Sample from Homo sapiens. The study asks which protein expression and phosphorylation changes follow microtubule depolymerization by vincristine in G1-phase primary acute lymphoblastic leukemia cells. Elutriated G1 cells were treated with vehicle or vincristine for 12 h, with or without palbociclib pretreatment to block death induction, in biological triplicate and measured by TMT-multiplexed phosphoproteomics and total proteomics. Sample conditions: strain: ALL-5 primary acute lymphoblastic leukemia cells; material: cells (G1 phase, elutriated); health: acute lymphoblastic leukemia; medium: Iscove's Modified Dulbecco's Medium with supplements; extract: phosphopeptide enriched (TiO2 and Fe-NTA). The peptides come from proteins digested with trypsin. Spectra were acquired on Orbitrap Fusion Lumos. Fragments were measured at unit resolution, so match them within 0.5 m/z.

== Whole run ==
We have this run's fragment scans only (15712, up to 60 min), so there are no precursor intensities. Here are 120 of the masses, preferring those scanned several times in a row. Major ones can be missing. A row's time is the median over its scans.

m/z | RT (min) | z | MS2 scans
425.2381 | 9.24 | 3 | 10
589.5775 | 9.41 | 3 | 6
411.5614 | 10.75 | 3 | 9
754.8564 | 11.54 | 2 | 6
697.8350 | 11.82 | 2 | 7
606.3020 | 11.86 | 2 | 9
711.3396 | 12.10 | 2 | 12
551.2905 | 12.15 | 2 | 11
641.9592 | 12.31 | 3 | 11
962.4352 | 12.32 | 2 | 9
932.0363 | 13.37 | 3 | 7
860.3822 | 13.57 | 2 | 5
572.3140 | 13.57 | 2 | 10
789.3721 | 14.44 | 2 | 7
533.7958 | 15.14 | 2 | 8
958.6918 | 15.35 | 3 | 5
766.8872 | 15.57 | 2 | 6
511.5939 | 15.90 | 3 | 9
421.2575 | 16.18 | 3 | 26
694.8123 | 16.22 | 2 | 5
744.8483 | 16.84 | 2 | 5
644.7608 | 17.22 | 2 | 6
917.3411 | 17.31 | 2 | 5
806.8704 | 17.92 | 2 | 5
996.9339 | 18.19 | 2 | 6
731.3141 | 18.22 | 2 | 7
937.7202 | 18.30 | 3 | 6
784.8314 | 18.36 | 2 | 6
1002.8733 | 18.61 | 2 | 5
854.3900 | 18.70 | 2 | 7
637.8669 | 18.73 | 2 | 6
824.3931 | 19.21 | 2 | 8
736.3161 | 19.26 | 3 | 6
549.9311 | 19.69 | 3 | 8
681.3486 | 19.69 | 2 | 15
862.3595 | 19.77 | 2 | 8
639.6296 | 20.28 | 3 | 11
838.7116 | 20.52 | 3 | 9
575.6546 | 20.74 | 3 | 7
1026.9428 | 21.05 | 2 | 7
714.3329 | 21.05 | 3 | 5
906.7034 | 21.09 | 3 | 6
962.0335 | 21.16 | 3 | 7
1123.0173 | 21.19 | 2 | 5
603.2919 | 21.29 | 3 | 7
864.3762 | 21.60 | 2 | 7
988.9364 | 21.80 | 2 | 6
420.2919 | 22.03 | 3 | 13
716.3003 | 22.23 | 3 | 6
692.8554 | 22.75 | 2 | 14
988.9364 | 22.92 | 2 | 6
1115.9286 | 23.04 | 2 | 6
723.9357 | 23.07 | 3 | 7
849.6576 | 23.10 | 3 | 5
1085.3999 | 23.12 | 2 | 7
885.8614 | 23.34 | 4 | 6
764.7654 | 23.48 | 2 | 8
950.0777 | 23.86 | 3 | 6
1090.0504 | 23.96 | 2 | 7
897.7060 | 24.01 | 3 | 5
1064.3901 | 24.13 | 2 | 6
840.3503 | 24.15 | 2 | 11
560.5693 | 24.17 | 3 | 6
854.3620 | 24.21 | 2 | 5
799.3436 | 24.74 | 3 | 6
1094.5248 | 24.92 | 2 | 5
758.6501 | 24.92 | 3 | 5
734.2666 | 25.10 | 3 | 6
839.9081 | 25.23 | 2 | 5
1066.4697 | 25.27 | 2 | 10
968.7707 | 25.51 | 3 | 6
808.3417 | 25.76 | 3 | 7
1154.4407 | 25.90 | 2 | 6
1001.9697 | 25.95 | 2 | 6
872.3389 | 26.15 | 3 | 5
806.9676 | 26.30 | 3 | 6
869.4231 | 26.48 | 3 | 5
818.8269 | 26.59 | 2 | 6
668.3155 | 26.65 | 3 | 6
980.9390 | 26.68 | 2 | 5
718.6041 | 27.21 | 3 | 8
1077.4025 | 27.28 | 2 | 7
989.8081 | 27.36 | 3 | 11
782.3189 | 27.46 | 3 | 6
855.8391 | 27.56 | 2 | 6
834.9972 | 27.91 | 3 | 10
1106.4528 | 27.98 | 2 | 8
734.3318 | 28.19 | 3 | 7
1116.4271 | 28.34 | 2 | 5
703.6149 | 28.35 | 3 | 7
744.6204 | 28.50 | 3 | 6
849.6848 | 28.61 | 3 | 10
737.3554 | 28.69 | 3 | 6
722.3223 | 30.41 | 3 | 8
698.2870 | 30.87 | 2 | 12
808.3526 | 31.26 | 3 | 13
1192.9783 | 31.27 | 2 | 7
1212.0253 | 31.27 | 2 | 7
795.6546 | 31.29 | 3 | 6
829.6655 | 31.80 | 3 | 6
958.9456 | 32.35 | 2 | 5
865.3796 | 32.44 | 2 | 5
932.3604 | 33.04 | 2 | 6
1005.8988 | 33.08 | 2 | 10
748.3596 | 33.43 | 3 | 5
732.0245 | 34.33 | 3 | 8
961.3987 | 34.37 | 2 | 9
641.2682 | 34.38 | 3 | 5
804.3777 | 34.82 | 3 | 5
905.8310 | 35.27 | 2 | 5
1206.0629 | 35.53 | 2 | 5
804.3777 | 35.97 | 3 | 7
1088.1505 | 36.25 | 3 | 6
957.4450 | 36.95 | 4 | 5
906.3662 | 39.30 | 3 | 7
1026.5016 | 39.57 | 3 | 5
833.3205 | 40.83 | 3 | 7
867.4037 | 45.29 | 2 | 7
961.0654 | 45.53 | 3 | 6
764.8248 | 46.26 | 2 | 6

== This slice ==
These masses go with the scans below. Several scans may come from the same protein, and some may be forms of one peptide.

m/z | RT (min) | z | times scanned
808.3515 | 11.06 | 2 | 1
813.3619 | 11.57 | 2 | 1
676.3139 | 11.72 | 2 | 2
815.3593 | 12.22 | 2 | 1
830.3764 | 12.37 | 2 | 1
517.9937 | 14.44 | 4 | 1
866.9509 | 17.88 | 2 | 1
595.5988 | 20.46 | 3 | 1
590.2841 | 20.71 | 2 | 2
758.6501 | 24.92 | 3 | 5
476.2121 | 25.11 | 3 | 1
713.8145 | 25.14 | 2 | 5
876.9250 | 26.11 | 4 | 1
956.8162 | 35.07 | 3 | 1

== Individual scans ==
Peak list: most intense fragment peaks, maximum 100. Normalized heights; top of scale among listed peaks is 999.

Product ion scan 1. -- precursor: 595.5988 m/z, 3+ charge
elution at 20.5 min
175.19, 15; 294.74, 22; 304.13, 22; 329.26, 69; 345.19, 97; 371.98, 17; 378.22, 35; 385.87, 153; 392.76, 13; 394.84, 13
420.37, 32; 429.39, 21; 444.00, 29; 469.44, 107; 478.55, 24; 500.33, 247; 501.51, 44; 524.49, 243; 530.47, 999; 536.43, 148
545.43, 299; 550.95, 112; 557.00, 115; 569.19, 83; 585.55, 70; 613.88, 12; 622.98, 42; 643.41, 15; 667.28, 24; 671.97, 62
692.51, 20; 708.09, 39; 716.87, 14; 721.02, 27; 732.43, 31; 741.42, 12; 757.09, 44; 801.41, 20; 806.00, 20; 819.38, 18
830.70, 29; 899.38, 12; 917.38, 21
What each peak is:
294.74,b3++
304.13,y2
329.26,b4-H3PO4++
345.19,b1
378.22,b4++
385.87,b5-H3PO4++
429.39,b6-H3PO4++
469.44,b6-H2O++
478.55,b6++
500.33,y4
501.51,y4 isotope
550.95,b7-H2O++
569.19,y5-H3PO4
667.28,y5
671.97,y11-H3PO4++
692.51,b10-H3PO4++
721.02,y11++
757.09,b11-H3PO4++
806.00,b11++
819.38,y7-H3PO4
917.38,y7
Peptide: [TMT6plex]-DSRS[Phospho]LSYS[Phospho]PVER
Certainty: 75%
Lower-ranked matches: [TMT6plex]-DS[Phospho]RSLSYS[Phospho]PVER (20%)
Same sequence; the site is what is uncertain.

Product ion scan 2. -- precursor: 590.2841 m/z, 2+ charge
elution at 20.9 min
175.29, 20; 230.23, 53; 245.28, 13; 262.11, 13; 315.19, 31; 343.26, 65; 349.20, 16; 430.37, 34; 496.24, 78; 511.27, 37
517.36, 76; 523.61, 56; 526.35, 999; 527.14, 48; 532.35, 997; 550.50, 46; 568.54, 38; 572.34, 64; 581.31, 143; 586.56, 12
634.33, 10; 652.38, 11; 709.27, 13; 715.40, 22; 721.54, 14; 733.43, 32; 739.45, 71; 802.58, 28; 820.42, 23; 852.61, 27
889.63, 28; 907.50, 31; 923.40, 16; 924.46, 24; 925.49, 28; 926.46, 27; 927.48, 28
What each peak is:
262.11,y2
315.19,a1
343.26,b1
349.20,y3
430.37,b2
496.24,y4
517.36,b3
581.31,precursor-H2O++
586.56,b4-H3PO4
652.38,y6-H3PO4
733.43,b5-H3PO4
739.45,y7-H3PO4
820.42,b6-H3PO4
907.50,b7-H3PO4
Peptide: [TMT6plex]-LSSS[Phospho]FSSR
Certainty: 90%
Lower-ranked matches: [TMT6plex]-LSS[Phospho]SFSSR (5%)
Same sequence; the site is what is uncertain.

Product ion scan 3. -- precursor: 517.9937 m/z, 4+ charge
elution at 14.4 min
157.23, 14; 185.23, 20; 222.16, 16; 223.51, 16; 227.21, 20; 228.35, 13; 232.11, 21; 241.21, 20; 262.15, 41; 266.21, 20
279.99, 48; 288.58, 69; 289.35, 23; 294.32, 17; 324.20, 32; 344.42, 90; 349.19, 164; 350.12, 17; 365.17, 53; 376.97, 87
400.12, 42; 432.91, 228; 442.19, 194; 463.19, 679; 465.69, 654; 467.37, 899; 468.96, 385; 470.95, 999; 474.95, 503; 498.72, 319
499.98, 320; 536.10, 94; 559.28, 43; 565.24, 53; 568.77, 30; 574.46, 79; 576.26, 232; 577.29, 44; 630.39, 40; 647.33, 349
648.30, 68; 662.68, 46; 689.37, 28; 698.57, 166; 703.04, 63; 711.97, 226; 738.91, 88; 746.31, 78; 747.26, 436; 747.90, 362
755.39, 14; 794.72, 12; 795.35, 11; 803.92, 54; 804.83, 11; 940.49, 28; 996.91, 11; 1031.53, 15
What each peak is:
241.21,b2++
262.15,y2
288.58,y5++
324.20,y6++
349.19,y3
350.12,y3 isotope
376.97,b8-H3PO4+++
463.19,y4
465.69,b6-H3PO4++
470.95,y9++
474.95,b10+++ or y13+++
498.72,b11+++
559.28,y5-NH3
576.26,y5
577.29,y5 isotope
647.33,y6
648.30,b3
698.57,b11-H3PO4++
711.97,b10++
747.26,b11++
803.92,b12++
940.49,y9
1031.53,b7-H3PO4
Peptide: [TMT6plex]-NHS[Phospho]GS[Phospho]RTPPVALNSSR
Certainty: 50%
Lower-ranked matches: [TMT6plex]-NHSGS[Phospho]RT[Phospho]PPVALNSSR (25%); [TMT6plex]-NHS[Phospho]GSRT[Phospho]PPVALNSSR (20%)
Same sequence; the site is what is uncertain.

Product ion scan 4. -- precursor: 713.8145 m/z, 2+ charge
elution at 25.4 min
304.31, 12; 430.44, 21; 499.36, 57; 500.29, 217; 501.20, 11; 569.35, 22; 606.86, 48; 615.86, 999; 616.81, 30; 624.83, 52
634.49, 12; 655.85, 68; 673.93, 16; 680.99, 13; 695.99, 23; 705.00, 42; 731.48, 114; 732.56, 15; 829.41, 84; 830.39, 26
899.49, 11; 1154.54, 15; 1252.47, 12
What each peak is:
304.31,y2
430.44,b2
499.36,b3-H3PO4
500.29,y4
501.20,y4 isotope
705.00,precursor-H2O++
829.41,b5-H3PO4
899.49,y7-H3PO4
1154.54,b8-H3PO4
1252.47,b8
Peptide: [TMT6plex]-SLS[Phospho]YS[Phospho]PVER
Certainty: 60%
Lower-ranked matches: [TMT6plex]-S[Phospho]LSYS[Phospho]PVER (35%)
Same sequence; the site is what is uncertain.

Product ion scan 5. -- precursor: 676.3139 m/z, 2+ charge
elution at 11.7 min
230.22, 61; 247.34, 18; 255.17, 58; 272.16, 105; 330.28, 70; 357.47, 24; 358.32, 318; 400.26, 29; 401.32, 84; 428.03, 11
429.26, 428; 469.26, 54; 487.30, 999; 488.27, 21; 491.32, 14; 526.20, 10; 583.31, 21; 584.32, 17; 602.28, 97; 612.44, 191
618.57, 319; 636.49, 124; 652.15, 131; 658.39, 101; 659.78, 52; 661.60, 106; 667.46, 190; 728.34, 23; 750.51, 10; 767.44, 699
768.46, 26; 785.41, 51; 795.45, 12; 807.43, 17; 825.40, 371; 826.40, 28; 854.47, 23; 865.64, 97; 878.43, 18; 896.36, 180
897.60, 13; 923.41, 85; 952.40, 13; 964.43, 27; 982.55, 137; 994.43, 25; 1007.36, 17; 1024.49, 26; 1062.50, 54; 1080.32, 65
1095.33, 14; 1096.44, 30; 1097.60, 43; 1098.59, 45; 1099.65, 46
What each peak is:
255.17,y2-NH3
272.16,y2
330.28,a1
358.32,b1
400.26,y3
401.32,a2
429.26,b2
469.26,y4-H2O
487.30,y4
488.27,y4 isotope
583.31,b4
602.28,y5
667.46,precursor-H2O++
728.34,y7-H3PO4
767.44,b6-H3PO4
768.46,b6-H3PO4 isotope
825.40,y8-H3PO4
854.47,b7-H3PO4
896.36,y9-H3PO4
923.41,y8
952.40,b7
982.55,b8-H3PO4
994.43,y9
1062.50,b8-H2O
Peptide: [TMT6plex]-QAPGS[Phospho]DSQPR
Certainty: 95%

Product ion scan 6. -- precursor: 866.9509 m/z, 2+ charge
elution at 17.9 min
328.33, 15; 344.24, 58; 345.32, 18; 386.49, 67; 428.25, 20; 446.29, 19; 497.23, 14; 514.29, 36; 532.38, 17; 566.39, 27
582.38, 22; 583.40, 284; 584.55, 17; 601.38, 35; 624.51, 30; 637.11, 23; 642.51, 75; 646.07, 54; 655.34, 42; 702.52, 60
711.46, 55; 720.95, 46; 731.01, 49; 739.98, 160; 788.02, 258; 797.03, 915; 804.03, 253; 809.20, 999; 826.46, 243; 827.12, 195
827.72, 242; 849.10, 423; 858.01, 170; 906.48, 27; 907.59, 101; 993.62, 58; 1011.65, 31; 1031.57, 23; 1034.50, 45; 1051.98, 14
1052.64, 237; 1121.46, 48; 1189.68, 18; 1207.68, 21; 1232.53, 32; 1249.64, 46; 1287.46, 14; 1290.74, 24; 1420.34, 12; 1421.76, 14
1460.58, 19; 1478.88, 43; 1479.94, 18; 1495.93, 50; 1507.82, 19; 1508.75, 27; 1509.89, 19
What each peak is:
386.49,b1
428.25,y4-H2O
446.29,y4
514.29,b2
583.40,b3-H2O
601.38,b3
624.51,y6-H2O
642.51,y6
646.07,b10-H3PO4++
702.52,b11-H3PO4++
711.46,y7-H3PO4
731.01,b12-H3PO4++
809.20,y7
827.72,b5
858.01,precursor-H2O++
907.59,b6-NH3
993.62,b7-H3PO4
1034.50,y10-H3PO4
1189.68,b9-H3PO4
1249.64,y12-H3PO4
1290.74,b10-H3PO4
Peptide: [TMT6plex]-RQSPEPS[Phospho]PVTLGR
Certainty: 55%
Lower-ranked matches: [TMT6plex]-RQS[Phospho]PEPSPVTLGR (35%); [TMT6plex]-RQSPEPSPVT[Phospho]LGR (10%)
Same sequence; the site is what is uncertain.

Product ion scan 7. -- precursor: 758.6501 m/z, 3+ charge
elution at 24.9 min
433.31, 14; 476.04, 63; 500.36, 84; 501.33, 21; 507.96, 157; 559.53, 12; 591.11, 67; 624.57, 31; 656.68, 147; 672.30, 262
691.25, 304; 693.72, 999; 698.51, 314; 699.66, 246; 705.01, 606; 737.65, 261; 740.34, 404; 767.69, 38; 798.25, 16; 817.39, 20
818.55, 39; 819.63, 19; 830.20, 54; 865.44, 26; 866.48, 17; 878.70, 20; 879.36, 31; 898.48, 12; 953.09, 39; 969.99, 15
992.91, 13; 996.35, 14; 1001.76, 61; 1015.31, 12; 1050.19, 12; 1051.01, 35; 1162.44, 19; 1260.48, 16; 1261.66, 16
What each peak is:
500.36,y4
501.33,y4 isotope
507.96,b6++
591.11,b8-H3PO4++
624.57,b3
656.68,b9-H3PO4++
698.51,y6
705.01,b9++
767.69,y7-H3PO4
865.44,y7
866.48,y7 isotope
898.48,y8-H3PO4
1001.76,b15-H3PO4++
Peptide: [TMT6plex]-M[Oxidation]SC[Carbamidomethyl]FSRPS[Phospho]MS[Phospho]PTPLDR
Certainty: 70%
Lower-ranked matches: [TMT6plex]-M[Oxidation]SC[Carbamidomethyl]FSRPS[Phospho]MSPT[Phospho]PLDR (20%)
Same sequence; the site is what is uncertain.

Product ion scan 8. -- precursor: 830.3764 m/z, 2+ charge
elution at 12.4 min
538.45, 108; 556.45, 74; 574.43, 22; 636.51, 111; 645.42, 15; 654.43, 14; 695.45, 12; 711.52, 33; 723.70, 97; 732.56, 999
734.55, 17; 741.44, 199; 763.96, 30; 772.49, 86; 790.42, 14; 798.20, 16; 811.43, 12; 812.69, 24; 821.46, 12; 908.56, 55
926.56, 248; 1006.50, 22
What each peak is:
556.45,b3-H3PO4
574.43,y5
654.43,b3
811.43,y8-H3PO4
908.56,y9-H3PO4
1006.50,y9
Peptide: [TMT6plex]-SRT[Phospho]PPS[Phospho]APSQSR
Certainty: 35%
Lower-ranked matches: [TMT6plex]-S[Phospho]RTPPS[Phospho]APSQSR (25%); [TMT6plex]-S[Phospho]RT[Phospho]PPSAPSQSR (20%)
Same sequence; the site is what is uncertain.

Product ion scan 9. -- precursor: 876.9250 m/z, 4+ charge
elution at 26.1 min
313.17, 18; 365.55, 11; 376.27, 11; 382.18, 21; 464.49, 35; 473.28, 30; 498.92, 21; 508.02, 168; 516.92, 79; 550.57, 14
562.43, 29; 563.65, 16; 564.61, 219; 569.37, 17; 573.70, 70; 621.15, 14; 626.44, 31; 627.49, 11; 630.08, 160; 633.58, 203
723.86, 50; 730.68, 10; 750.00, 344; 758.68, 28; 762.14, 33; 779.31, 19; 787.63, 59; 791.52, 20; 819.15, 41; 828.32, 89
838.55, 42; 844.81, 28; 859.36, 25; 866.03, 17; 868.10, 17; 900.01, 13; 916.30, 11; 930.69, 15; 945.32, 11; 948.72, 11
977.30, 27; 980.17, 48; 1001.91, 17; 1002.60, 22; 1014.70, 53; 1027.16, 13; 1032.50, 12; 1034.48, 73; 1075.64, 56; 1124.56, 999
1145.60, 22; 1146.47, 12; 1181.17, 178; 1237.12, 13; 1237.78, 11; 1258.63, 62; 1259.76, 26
What each peak is:
508.02,b8-H2O++
562.43,b3
630.08,b10++
633.58,b4
750.00,y20+++
787.63,y21+++
977.30,y8
1145.60,b9
1146.47,b9 isotope
1258.63,b10
Peptide: [TMT6plex]-M[Oxidation]GQAPSQSLLPPAQDQPRSPVPSAFS[Phospho]DQSR
Certainty: 30%
Lower-ranked matches: [TMT6plex]-M[Oxidation]GQAPSQSLLPPAQDQPRSPVPSAFSDQS[Phospho]R (30%); [TMT6plex]-M[Oxidation]GQAPSQSLLPPAQDQPRS[Phospho]PVPSAFSDQSR (20%); [TMT6plex]-M[Oxidation]GQAPSQSLLPPAQDQPRSPVPS[Phospho]AFSDQSR (10%)
Same sequence; the site is what is uncertain.

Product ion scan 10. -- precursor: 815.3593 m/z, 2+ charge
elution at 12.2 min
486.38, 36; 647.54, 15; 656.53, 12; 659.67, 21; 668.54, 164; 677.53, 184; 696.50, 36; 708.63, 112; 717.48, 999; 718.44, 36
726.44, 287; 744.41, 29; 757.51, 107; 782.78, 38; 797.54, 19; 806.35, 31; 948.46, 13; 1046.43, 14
What each peak is:
486.38,y4
656.53,y6-H3PO4
806.35,precursor-H2O++
1046.43,b6-H3PO4
Peptide: [TMT6plex]-S[Phospho]RS[Phospho]RTS[Phospho]PITR
Certainty: 55%
Lower-ranked matches: [TMT6plex]-SRS[Phospho]RT[Phospho]S[Phospho]PITR (10%); [TMT6plex]-S[Phospho]RSRT[Phospho]S[Phospho]PITR (10%); [TMT6plex]-S[Phospho]RS[Phospho]RT[Phospho]SPITR (5%)
Same sequence; the site is what is uncertain.

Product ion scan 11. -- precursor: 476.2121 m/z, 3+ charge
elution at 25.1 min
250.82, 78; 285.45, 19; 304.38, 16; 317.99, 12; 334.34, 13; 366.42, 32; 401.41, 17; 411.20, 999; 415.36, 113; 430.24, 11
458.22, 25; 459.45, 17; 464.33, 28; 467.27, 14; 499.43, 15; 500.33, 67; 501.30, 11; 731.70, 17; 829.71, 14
What each peak is:
250.82,y4++
415.36,b5-H3PO4++
500.33,y4
501.30,y4 isotope
Peptide: [TMT6plex]-SLS[Phospho]YS[Phospho]PVER
Certainty: 50%
Lower-ranked matches: [TMT6plex]-S[Phospho]LSYS[Phospho]PVER (35%); [TMT6plex]-SLSY[Phospho]S[Phospho]PVER (15%)
Same sequence; the site is what is uncertain.

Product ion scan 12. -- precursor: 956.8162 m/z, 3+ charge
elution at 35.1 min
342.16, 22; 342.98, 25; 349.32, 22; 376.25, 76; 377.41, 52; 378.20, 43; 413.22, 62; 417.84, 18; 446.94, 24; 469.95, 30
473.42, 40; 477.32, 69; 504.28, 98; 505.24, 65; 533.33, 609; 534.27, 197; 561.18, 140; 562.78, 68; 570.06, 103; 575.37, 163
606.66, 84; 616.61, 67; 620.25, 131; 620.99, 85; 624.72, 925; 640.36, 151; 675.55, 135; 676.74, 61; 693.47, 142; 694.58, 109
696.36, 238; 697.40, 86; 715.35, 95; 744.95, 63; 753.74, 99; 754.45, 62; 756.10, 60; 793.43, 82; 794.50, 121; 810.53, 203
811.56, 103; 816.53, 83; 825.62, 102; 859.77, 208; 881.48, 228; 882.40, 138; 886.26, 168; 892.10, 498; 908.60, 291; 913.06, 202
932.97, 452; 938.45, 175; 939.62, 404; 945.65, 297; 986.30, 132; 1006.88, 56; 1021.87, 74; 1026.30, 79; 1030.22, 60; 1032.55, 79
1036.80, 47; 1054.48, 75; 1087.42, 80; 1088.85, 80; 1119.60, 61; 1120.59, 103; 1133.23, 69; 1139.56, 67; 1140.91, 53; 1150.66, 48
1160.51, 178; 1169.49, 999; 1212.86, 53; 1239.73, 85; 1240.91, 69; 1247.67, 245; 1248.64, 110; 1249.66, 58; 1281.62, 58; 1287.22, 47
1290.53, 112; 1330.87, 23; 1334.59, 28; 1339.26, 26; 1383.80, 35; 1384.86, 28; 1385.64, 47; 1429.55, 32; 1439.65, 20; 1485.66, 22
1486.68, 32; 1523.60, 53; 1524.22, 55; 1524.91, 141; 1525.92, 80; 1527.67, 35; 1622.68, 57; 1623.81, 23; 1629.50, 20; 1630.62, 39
What each peak is:
349.32,y3
533.33,y5
534.27,y5 isotope
570.06,b10++
624.72,y12++
696.36,y6
697.40,y6 isotope
754.45,b6
793.43,y7-NH3
810.53,y7
825.62,b7
859.77,b17-H3PO4++
881.48,y8
882.40,y8 isotope
908.60,b17++
945.65,b19-H3PO4++
1030.22,b20++
1087.42,b21++
1119.60,b22-H3PO4++
1150.66,y11
1239.73,b11
1240.91,b11 isotope
1247.67,y12
1248.64,y12 isotope
1383.80,b13
1384.86,b13 isotope
1485.66,y14
Peptide: [TMT6plex]-TPAALAALSLTGSGT[Phospho]PPTAANYPSSSR
Certainty: 85%
Lower-ranked matches: [TMT6plex]-TPAALAALSLTGS[Phospho]GTPPTAANYPSSSR (10%)
Same sequence; the site is what is uncertain.

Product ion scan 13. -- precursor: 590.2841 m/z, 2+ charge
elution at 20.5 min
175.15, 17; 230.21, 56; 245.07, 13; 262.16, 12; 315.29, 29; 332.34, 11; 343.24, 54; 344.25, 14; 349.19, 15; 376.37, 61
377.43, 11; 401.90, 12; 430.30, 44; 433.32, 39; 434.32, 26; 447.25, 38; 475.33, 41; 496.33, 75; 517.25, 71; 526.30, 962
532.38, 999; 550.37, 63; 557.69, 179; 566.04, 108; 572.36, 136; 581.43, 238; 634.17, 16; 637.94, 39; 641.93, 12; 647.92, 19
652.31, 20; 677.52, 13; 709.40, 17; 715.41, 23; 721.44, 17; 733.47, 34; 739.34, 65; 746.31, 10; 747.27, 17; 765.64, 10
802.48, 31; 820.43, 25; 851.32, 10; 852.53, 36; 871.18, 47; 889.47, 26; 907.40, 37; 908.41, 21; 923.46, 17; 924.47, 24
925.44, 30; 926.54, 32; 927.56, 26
The same precursor as scan 2 and at about the same time. The peaks in common include scan 2's b1, b2, b3 and y4.
What each peak is:
315.29,a1
343.24,b1
430.30,b2
496.33,y4
517.25,b3
581.43,precursor-H2O++
652.31,y6-H3PO4
733.47,b5-H3PO4
739.34,y7-H3PO4
820.43,b6-H3PO4
907.40,b7-H3PO4
908.41,b7-H3PO4 isotope
Peptide: [TMT6plex]-LSSS[Phospho]FSSR
Certainty: 75%
Lower-ranked matches: [TMT6plex]-LSS[Phospho]SFSSR (15%)
Same sequence; the site is what is uncertain.

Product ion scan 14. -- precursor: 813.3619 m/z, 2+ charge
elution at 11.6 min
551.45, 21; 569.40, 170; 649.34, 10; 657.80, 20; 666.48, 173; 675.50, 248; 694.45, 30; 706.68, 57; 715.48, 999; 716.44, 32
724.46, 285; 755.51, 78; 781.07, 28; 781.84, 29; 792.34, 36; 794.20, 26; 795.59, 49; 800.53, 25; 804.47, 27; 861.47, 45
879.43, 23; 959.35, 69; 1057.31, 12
What each peak is:
551.45,y5-H2O
569.40,y5
804.47,precursor-H2O++
959.35,b5-H3PO4
1057.31,b5
Peptide: [TMT6plex]-S[Phospho]RS[Phospho]RT[Phospho]PPVTR
Certainty: 30%
Lower-ranked matches: [TMT6plex]-S[Phospho]RSRT[Phospho]PPVT[Phospho]R (5%); [TMT6plex]-SRS[Phospho]RT[Phospho]PPVT[Phospho]R (5%)
Same sequence; the site is what is uncertain.

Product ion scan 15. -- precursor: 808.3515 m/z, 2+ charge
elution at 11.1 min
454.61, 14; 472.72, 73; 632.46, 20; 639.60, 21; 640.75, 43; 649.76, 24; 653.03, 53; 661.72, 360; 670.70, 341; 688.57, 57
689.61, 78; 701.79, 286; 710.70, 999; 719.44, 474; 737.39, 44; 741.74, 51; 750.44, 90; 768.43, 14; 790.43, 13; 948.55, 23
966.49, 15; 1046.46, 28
What each peak is:
670.70,b8++
1046.46,b6-H3PO4
Peptide: [TMT6plex]-S[Phospho]RS[Phospho]RTS[Phospho]PVTR
Certainty: 25%
Lower-ranked matches: [TMT6plex]-SRS[Phospho]RT[Phospho]S[Phospho]PVTR (15%); [TMT6plex]-S[Phospho]RSRT[Phospho]S[Phospho]PVTR (15%)
Same sequence; the site is what is uncertain.

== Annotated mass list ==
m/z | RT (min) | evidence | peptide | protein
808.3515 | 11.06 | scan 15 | [TMT6plex]-S[Phospho]RS[Phospho]RTS[Phospho]PVTR (only a guess) | SRRM2, if the peptide is right
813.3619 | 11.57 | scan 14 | [TMT6plex]-S[Phospho]RS[Phospho]RT[Phospho]PPVTR (only a guess) | SRRM2, if the peptide is right
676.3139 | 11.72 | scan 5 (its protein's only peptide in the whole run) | [TMT6plex]-QAPGS[Phospho]DSQPR | SMPD4 (rests on one peptide)
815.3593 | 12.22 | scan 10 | [TMT6plex]-S[Phospho]RS[Phospho]RTS[Phospho]PITR (site uncertain) | SRRM2
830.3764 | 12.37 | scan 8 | [TMT6plex]-SRT[Phospho]PPS[Phospho]APSQSR (only a guess) | SRRM2, if the peptide is right
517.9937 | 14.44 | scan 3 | [TMT6plex]-NHS[Phospho]GS[Phospho]RTPPVALNSSR (site uncertain) | SRRM2
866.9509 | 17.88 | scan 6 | [TMT6plex]-RQSPEPS[Phospho]PVTLGR (site uncertain) | BAZ1A
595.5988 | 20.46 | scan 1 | [TMT6plex]-DSRS[Phospho]LSYS[Phospho]PVER (site uncertain) | SRRM2
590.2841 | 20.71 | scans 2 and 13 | [TMT6plex]-LSSS[Phospho]FSSR (site uncertain) | BAZ1A
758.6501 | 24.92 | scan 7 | [TMT6plex]-M[Oxidation]SC[Carbamidomethyl]FSRPS[Phospho]MS[Phospho]PTPLDR (site uncertain) | SRRM2
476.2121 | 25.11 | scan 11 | [TMT6plex]-SLS[Phospho]YS[Phospho]PVER (site uncertain) | SRRM2
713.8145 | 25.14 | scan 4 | [TMT6plex]-SLS[Phospho]YS[Phospho]PVER (site uncertain) | SRRM2
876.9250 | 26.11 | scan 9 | [TMT6plex]-M[Oxidation]GQAPSQSLLPPAQDQPRSPVPSAFS[Phospho]DQSR (site uncertain) | SRRM2
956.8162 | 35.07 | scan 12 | [TMT6plex]-TPAALAALSLTGSGT[Phospho]PPTAANYPSSSR (site uncertain) | SRRM2

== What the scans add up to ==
- Scans 1, 3, 4, 7, 9, 10, 11 and 12: 7 peptides of Serine/arginine repetitive matrix protein 2 (SRRM2, Q9UQ35). These scans cover residues 1970-1979, 2098-2129, 2302-2328, 2431-2460 and 2687-2698 of its 2752 residues. Scans 8, 14 and 15 may belong here too.
- Scans 2, 6 and 13: 2 peptides of Bromodomain adjacent to zinc finger domain protein 1A (BAZ1A, Q9NRL2). These scans cover residues 1278-1285 and 1411-1423 of its 1556 residues.